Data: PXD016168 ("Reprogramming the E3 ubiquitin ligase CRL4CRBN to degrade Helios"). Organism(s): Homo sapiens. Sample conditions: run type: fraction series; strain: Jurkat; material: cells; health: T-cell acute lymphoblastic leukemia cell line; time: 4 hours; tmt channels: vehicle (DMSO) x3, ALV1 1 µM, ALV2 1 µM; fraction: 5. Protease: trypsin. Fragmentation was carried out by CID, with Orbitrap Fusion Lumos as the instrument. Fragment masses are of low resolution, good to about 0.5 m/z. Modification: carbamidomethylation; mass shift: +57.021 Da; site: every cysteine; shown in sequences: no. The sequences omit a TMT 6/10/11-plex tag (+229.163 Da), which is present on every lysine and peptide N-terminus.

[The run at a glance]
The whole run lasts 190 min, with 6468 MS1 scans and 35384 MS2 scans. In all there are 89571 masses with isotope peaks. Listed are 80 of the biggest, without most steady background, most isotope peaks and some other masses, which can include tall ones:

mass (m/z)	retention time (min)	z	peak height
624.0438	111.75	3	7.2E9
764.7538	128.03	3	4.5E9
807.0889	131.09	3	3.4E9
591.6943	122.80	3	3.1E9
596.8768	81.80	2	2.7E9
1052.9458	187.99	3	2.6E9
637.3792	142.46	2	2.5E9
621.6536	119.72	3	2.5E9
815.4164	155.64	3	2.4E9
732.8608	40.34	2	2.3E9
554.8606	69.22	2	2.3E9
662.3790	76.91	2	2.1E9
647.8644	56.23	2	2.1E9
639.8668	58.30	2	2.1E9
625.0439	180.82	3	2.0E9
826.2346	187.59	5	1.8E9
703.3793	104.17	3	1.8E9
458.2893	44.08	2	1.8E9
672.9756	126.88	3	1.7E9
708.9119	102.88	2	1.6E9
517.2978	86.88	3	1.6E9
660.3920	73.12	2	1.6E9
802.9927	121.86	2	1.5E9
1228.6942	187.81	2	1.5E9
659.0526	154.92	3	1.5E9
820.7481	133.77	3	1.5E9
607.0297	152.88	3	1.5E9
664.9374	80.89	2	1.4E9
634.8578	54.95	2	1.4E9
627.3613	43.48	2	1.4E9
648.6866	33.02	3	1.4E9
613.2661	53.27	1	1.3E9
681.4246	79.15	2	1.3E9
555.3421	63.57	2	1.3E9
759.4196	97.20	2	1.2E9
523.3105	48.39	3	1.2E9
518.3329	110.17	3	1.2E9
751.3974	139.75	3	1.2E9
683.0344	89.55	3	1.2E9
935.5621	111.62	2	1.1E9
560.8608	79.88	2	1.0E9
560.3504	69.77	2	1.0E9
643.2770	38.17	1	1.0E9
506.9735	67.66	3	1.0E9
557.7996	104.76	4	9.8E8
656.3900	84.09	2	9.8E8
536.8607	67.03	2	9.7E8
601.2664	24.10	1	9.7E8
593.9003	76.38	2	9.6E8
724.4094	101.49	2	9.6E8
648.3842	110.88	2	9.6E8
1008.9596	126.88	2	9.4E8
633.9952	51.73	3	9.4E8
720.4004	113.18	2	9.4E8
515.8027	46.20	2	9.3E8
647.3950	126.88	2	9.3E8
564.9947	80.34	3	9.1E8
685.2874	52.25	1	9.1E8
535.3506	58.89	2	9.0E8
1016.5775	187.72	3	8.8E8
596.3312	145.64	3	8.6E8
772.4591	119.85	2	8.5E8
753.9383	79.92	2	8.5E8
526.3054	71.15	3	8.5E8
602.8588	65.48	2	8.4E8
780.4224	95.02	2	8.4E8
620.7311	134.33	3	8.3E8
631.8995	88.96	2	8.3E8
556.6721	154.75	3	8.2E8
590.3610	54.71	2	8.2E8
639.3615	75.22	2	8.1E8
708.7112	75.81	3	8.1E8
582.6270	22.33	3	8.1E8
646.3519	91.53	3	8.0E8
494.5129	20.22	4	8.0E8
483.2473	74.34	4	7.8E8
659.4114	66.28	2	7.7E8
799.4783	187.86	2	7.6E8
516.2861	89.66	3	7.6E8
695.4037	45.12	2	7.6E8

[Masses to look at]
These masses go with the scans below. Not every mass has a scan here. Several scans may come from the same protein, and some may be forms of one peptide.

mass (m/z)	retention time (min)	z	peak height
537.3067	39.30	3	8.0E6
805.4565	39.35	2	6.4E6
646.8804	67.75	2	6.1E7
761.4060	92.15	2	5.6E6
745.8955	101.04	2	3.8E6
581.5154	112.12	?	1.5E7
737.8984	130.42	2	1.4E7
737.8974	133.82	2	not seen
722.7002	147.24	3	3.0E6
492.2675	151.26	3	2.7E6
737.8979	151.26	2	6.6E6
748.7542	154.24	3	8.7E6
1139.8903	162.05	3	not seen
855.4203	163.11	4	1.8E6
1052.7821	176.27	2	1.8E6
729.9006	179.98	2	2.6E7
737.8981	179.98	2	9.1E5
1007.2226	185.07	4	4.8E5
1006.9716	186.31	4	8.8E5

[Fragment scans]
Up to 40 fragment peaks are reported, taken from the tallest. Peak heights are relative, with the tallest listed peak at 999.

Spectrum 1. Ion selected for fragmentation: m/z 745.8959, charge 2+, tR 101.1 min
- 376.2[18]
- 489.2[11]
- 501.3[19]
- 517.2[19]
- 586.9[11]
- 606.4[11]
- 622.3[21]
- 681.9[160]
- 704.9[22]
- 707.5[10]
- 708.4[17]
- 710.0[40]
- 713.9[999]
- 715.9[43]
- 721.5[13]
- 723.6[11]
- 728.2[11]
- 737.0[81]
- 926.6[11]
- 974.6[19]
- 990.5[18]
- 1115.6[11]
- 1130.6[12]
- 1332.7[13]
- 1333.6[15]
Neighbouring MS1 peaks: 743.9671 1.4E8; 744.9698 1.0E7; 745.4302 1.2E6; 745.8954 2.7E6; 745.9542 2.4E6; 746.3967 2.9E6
Explained peaks: b4 (708.4) | b7 +IM[+15.9949]M[+15.9949] (1115.6) | parent-H2O++ (737.0)
Top candidate: MFAEIM[+15.9949]M[+15.9949]K
Confidence: 65%
Alternatives: MIM[+15.9949]SFEMK 5%; another sequence or form 30%

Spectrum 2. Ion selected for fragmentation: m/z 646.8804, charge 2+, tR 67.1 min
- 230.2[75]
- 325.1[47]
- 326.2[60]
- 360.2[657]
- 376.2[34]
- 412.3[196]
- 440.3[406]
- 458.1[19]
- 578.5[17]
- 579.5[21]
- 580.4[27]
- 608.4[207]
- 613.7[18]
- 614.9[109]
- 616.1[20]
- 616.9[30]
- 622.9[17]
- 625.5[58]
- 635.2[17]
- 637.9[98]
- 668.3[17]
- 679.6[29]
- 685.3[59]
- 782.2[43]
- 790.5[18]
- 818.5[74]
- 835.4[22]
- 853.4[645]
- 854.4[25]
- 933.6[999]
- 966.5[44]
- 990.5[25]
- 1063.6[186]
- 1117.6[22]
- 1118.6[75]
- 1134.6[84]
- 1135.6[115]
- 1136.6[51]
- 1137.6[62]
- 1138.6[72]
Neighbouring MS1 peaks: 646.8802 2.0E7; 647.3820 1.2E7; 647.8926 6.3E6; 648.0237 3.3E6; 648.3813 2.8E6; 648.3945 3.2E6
Explained peaks: y3 +GQR (360.2) | y6 +PLD (685.3) | y8 +PA (853.4) | y9 +L (966.5) | b2 +PL (440.3) | b4 +PA (608.4) | b6 +PL (818.5) | b7 +D (933.6) | b8 +G (990.5) | b9 +Q (1118.6) | y4-NH3 (458.1) | y6-NH3 (668.3) | y8-H2O (835.4) | a2 (412.3) | a4 (580.4) | parent-H2O++ (637.9) | y8 M+1 (854.4)
Top candidate: PLPAPLDGQR
Confidence: 99%
Alternatives: none in contention

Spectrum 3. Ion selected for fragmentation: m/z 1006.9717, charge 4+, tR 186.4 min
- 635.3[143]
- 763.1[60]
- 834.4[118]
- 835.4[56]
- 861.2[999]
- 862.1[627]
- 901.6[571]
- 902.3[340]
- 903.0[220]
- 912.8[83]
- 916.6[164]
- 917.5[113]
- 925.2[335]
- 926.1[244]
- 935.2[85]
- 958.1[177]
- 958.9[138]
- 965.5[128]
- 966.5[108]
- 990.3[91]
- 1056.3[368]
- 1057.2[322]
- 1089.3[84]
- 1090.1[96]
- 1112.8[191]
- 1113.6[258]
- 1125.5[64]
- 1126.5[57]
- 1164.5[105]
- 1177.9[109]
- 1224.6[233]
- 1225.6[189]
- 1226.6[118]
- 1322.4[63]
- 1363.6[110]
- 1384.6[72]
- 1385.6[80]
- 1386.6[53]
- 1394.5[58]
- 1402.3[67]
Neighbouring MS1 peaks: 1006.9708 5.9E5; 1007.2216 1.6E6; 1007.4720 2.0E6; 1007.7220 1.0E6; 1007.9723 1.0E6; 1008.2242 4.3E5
Explained peaks: y3 +VCK (635.3) | y8 (1322.4) | y10++ +TT (763.1) | y12++ +PV (861.2) | y13++ +Q (925.2) | y15++ +VY (1056.3) | y16++ +L (1112.8) | y24+++ (1113.6) | b5 (834.4) | b6 +M (965.5) | b7 +C (1125.5) | b8 +V (1224.6) | b9 +C (1384.6) | b12++ +CQE (901.6) | b13++ +L (958.1) | b15++ +VY (1089.3) | b5 M+1 (835.4) | b7 M+1 (1126.5) | b8 M+1 (1225.6)
Top candidate: LEQSFMCVCCQELVYQPVTTECFHNVCK
Confidence: 90%
Alternatives: none in contention

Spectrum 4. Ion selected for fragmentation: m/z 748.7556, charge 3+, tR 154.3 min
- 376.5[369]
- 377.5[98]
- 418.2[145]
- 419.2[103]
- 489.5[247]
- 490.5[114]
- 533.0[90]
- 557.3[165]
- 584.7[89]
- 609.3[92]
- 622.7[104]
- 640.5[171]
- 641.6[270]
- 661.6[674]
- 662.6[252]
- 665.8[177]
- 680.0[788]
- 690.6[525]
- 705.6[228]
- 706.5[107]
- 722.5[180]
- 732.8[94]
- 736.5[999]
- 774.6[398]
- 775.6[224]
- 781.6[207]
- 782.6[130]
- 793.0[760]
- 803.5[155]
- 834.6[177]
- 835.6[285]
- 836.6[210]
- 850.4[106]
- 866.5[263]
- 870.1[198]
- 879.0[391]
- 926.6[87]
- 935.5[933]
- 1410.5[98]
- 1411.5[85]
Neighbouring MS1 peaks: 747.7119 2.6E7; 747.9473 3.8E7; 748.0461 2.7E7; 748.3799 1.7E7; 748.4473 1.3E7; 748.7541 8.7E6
Explained peaks: y1 +K (376.5) | y2 +I (489.5) | y4 +N[+0.9840]G (661.6) | y5 +L (774.6) | y11++ (732.8) | b5 (781.6) | b8++ +PYA (557.3) | b9++ +M (622.7) | b13++ (850.4) | y1 M+1 (377.5) | y4 M+1 (662.6) | y5 M+1 (775.6) | b5 M+1 (782.6)
Top candidate: HEVSVPYAMNLLN[+0.9840]GIK
Confidence: 40%
Alternatives: HEVSVPYAMN[+0.9840]LLNGIK 20%; another sequence or form 40%

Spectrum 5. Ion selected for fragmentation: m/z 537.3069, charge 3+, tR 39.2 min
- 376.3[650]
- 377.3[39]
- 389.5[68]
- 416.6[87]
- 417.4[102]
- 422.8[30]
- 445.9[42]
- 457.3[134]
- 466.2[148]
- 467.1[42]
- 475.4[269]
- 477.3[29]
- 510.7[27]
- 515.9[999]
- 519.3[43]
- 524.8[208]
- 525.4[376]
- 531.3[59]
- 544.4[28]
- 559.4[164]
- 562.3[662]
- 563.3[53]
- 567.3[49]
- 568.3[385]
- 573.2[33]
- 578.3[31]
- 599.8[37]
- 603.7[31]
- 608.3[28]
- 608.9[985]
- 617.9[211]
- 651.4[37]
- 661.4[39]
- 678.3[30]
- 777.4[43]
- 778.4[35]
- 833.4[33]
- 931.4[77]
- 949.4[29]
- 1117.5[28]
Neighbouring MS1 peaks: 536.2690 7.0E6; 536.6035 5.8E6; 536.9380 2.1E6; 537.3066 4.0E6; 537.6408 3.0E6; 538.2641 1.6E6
Explained peaks: y1 +K (376.3) | y2 +V (475.4) | y3 +S (562.3) | y4 +V (661.4) | y8++ (519.3) | b3 +DVE (573.2) | b7 (949.4) | b8++ +V (524.8) | b9++ +S (568.3) | b10++ +V (617.9) | y2-H2O (457.3) | y3-H2O (544.4) | b6-H2O++ (422.8) | b7-H2O++ (466.2) | b8-H2O++ (515.9) | b9-H2O++ (559.4) | b10-H2O++ (608.9) | y1 M+1 (377.3) | y3 M+1 (563.3)
Top candidate: DVETTSSVSVK
Confidence: 99%
Alternatives: none in contention

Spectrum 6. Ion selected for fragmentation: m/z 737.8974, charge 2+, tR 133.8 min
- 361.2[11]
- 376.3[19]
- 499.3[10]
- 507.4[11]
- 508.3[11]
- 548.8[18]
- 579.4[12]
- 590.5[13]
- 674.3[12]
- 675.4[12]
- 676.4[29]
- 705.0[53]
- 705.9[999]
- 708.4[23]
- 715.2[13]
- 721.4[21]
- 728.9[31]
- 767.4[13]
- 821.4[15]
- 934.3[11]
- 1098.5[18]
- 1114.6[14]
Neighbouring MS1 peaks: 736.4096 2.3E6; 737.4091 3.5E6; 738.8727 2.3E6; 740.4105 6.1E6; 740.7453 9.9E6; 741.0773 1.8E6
Explained peaks: y1 +K (376.3) | b4 (708.4) | b5 +I (821.4) | parent-H2O++ (728.9)
Top candidate: MFAEIM[+15.9949]MK
Confidence: 80%
Alternatives: MFAEIMM[+15.9949]K 5%

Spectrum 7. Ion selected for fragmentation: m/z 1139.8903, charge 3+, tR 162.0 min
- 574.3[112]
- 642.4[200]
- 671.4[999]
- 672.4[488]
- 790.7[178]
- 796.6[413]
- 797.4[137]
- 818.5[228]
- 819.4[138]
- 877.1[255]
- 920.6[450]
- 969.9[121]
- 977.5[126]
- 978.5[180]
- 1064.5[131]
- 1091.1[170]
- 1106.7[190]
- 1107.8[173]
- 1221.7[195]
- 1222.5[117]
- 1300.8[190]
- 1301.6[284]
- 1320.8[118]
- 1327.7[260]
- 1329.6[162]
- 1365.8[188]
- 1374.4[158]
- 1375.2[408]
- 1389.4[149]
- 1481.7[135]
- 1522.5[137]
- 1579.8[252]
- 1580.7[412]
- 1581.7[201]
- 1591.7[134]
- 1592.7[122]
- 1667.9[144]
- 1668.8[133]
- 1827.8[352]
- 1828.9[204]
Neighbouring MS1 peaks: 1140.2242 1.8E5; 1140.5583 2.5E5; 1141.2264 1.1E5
Explained peaks: y3 +PTK (574.3) | y4 +P (671.4) | y5 +F (818.5) | y6 +C (978.5) | y7 +Q (1106.7) | y8 +D (1221.7) | y11 +PLC (1591.7) | y11++ (796.6) | y14++ +VSC (969.9) | b4 (642.4) | b7 +STF (977.5) | b8 +S (1064.5) | b13 (1579.8) | b13++ (790.7) | b21++ (1300.8) | b22++ +F (1374.4) | y4 M+1 (672.4) | y5 M+1 (819.4) | y8 M+1 (1222.5) | y11 M+1 (1592.7)
Top candidate: EVAISTFSSSNQVSCPLCDQCFPPTK
Confidence: 90%
Alternatives: none in contention

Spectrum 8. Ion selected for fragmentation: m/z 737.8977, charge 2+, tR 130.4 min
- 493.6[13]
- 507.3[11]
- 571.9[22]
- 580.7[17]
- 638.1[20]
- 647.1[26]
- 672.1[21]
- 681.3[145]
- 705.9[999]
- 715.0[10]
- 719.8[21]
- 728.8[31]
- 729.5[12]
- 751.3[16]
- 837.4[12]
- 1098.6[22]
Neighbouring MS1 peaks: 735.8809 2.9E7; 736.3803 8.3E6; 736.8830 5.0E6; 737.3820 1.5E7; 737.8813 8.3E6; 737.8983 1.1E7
Explained peaks: y2 +MK (507.3) | y3 +M (638.1) | y7 (1098.6) | b5 (837.4) | parent-H2O++ (728.8)
Top candidate: M[+15.9949]FAEIMMK
Confidence: 99%
Alternatives: none in contention

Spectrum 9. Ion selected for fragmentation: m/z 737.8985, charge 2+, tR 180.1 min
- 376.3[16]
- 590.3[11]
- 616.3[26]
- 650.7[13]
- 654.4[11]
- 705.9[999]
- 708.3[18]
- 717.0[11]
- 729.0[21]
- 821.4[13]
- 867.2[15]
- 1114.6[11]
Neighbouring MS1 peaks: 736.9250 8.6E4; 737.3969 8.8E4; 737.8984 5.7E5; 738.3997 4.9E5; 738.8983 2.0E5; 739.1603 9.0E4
Explained peaks: y1 +K (376.3) | y3 +M[+15.9949]M (654.4) | b4 (708.3) | b5 +I (821.4) | parent-H2O++ (729.0)
Top candidate: MFAEIM[+15.9949]MK
Confidence: 45%
Alternatives: MFAEIMM[+15.9949]K 45%

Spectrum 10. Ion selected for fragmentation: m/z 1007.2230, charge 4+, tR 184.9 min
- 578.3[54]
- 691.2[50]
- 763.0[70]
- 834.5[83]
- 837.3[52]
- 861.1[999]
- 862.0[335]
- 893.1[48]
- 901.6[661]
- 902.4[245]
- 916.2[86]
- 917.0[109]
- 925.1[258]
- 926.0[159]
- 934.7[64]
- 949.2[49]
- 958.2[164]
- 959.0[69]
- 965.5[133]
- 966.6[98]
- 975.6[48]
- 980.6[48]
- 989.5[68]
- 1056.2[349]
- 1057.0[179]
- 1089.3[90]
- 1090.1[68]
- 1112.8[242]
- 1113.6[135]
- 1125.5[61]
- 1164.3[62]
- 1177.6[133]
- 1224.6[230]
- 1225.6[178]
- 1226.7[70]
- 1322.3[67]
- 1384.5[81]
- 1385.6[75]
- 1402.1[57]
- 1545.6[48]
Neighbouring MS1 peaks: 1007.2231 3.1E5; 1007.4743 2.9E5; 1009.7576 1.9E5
Explained peaks: y10++ (763.0) | y12++ +PV (861.1) | y13++ +Q (925.1) | y15++ +VY (1056.2) | y16++ +L (1112.8) | y20+++ (934.7) | b5 (834.5) | b6 +M (965.5) | b7 +C (1125.5) | b8 +V (1224.6) | b9 +C (1384.5) | b12++ +CQE (901.6) | b13++ +L (958.2) | b15++ +VY (1089.3) | b6 M+1 (966.6) | b8 M+1 (1225.6) | b9 M+1 (1385.6)
Top candidate: LEQSFMCVCCQELVYQPVTTECFHNVCK with an M+1 precursor
Confidence: 90%
Alternatives: none in contention

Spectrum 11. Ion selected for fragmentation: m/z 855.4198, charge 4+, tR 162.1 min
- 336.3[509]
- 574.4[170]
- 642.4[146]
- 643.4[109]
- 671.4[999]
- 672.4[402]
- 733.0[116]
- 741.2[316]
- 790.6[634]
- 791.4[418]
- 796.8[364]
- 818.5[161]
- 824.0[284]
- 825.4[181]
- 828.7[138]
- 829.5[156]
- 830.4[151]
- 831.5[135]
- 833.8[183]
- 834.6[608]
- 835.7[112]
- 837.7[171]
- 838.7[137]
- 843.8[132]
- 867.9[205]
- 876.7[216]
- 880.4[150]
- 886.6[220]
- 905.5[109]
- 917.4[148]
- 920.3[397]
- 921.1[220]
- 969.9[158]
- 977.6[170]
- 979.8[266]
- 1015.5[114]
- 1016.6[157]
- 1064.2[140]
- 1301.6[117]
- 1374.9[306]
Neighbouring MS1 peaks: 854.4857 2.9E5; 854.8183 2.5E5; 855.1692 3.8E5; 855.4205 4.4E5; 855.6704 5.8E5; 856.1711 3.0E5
Explained peaks: y3 +PTK (574.4) | y4 +P (671.4) | y4++ (336.3) | y5 +F (818.5) | y11++ (796.8) | y12++ +C (876.7) | y13++ +S (920.3) | y14++ +V (969.9) | b4 (642.4) | b7 +STF (977.6) | b12++ (741.2) | b13++ +V (790.6) | b14++ +S (833.8) | y4 M+1 (672.4)
Top candidate: EVAISTFSSSNQVSCPLCDQCFPPTK with an M+1 precursor
Confidence: 90%
Alternatives: none in contention

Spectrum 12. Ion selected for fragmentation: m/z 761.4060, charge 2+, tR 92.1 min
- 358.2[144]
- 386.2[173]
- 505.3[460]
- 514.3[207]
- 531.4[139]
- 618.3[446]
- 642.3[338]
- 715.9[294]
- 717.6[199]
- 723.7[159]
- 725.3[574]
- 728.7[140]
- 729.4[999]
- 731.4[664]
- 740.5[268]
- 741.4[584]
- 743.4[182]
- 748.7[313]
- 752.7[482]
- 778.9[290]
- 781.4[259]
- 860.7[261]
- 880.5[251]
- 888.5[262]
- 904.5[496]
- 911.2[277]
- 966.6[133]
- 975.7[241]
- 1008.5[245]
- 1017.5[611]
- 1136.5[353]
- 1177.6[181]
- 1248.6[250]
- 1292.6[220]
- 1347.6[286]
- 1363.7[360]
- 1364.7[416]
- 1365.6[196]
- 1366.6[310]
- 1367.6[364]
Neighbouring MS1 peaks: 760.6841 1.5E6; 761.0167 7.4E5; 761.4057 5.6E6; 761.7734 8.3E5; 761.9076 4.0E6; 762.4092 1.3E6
Explained peaks: y4 (505.3) | y6 +FE (781.4) | y7 +V (880.5) | y8 +Q (1008.5) | y9 +Q (1136.5) | y10++ +V (618.3) | b2 +GV (386.2) | b3 +Q (514.3) | b4 +Q (642.3) | b5 +V (741.4) | b6 +F (888.5) | b7 +E (1017.5) | b8 +C (1177.6) | b9 +A (1248.6) | b10 +V (1347.6) | a2 (358.2) | parent-H2O++ (752.7)
Top candidate: GVQQVFECAVR
Confidence: 99%
Alternatives: none in contention

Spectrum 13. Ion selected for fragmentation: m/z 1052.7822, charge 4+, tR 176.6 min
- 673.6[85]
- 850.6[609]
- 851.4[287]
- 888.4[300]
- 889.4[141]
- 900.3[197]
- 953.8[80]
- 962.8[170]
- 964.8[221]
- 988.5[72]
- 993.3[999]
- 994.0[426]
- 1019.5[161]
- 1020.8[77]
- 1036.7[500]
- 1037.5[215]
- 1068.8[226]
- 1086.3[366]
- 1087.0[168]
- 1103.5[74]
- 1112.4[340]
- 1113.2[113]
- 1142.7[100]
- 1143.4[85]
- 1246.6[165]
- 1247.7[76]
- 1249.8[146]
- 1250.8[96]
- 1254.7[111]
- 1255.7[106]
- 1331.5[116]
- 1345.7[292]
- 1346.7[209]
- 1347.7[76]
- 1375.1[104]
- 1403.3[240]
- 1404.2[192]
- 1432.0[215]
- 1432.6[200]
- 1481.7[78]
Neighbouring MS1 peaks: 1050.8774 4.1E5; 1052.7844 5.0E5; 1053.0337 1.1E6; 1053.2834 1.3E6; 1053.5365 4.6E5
Explained peaks: y13++ (850.6) | y15++ +EV (964.8) | y16++ +G (993.3) | y17++ +S (1036.7) | y18++ +V (1086.3) | y19++ +L (1142.7) | y21++ +DV (1249.8) | y22++ +Y (1331.5) | y23++ +S (1375.1) | y24++ +G (1403.3) | y25++ +G (1432.0) | y26++ +V (1481.7) | b6 (888.4) | b10 (1246.6) | b11 +V (1345.7) | b19++ (1068.8) | b20++ +S (1112.4) | b23++ +GEV (1254.7) | b18++ or y27-H2O+++ (1019.5) | b6 M+1 (889.4) | b10 M+1 (1247.7) | b11 M+1 (1346.7)
Top candidate: VEDTTISTGLVGGSYDVLVSGEVPECEVAHTSPSEK with an M+1 precursor
Confidence: 90%
Alternatives: none in contention

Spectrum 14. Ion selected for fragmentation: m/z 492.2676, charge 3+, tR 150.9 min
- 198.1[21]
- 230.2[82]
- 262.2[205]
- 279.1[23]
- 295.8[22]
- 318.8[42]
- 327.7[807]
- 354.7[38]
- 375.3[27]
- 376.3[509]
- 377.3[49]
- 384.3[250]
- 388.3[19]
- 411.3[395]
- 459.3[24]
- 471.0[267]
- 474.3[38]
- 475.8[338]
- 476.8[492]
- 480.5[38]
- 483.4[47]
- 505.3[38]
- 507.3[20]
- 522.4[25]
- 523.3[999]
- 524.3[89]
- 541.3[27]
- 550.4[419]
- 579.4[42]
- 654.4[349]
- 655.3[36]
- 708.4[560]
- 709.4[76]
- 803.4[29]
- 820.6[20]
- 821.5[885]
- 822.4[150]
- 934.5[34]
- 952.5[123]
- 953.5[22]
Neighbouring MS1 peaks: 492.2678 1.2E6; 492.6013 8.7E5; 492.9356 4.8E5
Explained peaks: y1 +K (376.3) | y2 +M[+15.9949] (523.3) | y2++ (262.2) | y3 +M (654.4) | y3++ (327.7) | y4++ +I (384.3) | b3 +MFA (579.4) | b4 +E (708.4) | b4++ (354.7) | b5 +I (821.5) | b5++ (411.3) | b6 +M (952.5) | b6++ (476.8) | b7++ +M[+15.9949] (550.4) | y2-H2O (505.3) | b5-H2O (803.4) | b6-H2O (934.5) | b7-H2O++ (541.3) | y1 M+1 (377.3) | y2 M+1 (524.3) | y3 M+1 (655.3) | b4 M+1 (709.4) | b5 M+1 (822.4) | b6 M+1 (953.5)
Top candidate: MFAEIMM[+15.9949]K
Confidence: 99%
Alternatives: none in contention

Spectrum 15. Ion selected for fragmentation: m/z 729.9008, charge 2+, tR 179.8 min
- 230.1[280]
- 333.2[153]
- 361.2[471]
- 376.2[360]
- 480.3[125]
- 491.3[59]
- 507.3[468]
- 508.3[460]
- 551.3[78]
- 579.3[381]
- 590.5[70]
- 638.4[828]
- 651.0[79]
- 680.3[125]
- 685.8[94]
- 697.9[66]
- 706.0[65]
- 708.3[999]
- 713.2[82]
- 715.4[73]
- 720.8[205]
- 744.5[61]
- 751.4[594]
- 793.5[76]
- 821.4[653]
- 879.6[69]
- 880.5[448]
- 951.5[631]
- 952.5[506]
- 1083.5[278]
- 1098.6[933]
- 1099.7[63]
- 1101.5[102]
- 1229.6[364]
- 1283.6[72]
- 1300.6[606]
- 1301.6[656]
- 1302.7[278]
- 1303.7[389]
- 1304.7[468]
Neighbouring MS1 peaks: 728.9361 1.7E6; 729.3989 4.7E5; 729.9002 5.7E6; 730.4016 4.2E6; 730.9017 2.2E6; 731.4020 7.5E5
Relative to scan 8, this peptide measures about 15.99 Da lighter. The peaks in common include scan 8's y2, y3 and y7. Shifted by that mass: that scan's b5 to 821.4.
Explained peaks: y2 +MK (507.3) | y3 +M (638.4) | y4 +I (751.4) | y5 +E (880.5) | y6 +A (951.5) | y7 +F (1098.6) | b1 +M (361.2) | b3 +FA (579.3) | b4 +E (708.3) | b5 +I (821.4) | b7 +MM (1083.5) | b2-NH3 (491.3) | a1 (333.2) | a2 (480.3) | a3 (551.3) | a4 (680.3) | a5 (793.5) | y1 or y4++ (376.2) | parent-H2O++ (720.8) | y7 M+1 (1099.7)
Top candidate: MFAEIMMK
Confidence: 99%
Alternatives: none in contention

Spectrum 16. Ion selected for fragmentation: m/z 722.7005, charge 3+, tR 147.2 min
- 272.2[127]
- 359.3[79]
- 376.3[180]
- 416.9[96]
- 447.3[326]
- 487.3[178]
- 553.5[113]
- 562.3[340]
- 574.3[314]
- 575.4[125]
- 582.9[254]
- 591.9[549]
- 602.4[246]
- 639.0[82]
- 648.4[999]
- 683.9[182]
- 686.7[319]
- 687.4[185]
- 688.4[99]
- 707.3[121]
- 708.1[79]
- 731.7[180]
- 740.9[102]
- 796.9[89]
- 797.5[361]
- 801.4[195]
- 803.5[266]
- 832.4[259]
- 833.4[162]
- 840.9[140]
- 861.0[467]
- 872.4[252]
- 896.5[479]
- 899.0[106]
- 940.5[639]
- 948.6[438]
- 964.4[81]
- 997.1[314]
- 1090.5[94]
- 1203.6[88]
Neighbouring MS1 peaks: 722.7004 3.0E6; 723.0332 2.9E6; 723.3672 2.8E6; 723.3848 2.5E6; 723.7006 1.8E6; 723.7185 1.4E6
Explained peaks: y3 +ALR (359.3) | y4 +Q (487.3) | y5 +S (574.3) | y6 +L (687.4) | b6 (832.4) | b6++ (416.9) | b9++ +SEG (553.5) | b11++ +CT (683.9) | b13++ +LL (796.9) | y5 M+1 (575.4) | y6 M+1 (688.4) | b6 M+1 (833.4)
Top candidate: NSACAVSEGCTLLSQALR
Confidence: 90%
Alternatives: none in contention

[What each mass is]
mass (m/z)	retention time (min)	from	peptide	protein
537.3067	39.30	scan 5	DVETTSSVSVK	UIMC1
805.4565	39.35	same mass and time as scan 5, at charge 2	DVETTSSVSVK	UIMC1
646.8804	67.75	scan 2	PLPAPLDGQR	PRPF31
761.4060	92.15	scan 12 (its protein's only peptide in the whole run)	GVQQVFECAVR	RHOH (rests on one peptide)
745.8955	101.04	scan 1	MFAEIM[+15.9949]M[+15.9949]K (uncertain)	PRPF31, if the peptide is right
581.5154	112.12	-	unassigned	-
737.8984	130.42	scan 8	M[+15.9949]FAEIMMK	PRPF31
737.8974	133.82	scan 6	MFAEIM[+15.9949]MK (site uncertain)	PRPF31
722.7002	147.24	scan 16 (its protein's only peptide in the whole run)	NSACAVSEGCTLLSQALR	TLNRD1 (rests on one peptide)
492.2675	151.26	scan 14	MFAEIMM[+15.9949]K	PRPF31
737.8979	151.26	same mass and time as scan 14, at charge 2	MFAEIMM[+15.9949]K	PRPF31
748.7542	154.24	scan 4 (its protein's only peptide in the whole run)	HEVSVPYAMNLLN[+0.9840]GIK (only a guess)	RBM7, if the peptide is right (rests on one peptide)
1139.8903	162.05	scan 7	EVAISTFSSSNQVSCPLCDQCFPPTK	UIMC1
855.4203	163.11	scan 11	EVAISTFSSSNQVSCPLCDQCFPPTK with an M+1 precursor	UIMC1
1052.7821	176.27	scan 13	VEDTTISTGLVGGSYDVLVSGEVPECEVAHTSPSEK with an M+1 precursor	BOD1L1
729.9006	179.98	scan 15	MFAEIMMK	PRPF31
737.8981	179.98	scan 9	MFAEIM[+15.9949]MK (site uncertain)	PRPF31
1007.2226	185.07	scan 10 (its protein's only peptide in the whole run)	LEQSFMCVCCQELVYQPVTTECFHNVCK with an M+1 precursor	UHRF2 (rests on one peptide)
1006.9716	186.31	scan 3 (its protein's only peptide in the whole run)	LEQSFMCVCCQELVYQPVTTECFHNVCK	UHRF2 (rests on one peptide)

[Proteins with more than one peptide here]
- Scans 2, 6, 8, 9, 14 and 15: 2 peptides of U4/U6 small nuclear ribonucleoprotein Prp31 (PRPF31, Q8WWY3). These scans cover residues 59-66 and 342-351 of its 499 residues. Scan 1 may belong here too.
- Scans 5, 7 and 11: 2 peptides of BRCA1-A complex subunit RAP80 (UIMC1, Q96RL1). These scans cover residues 21-31 and 491-516 of its 719 residues.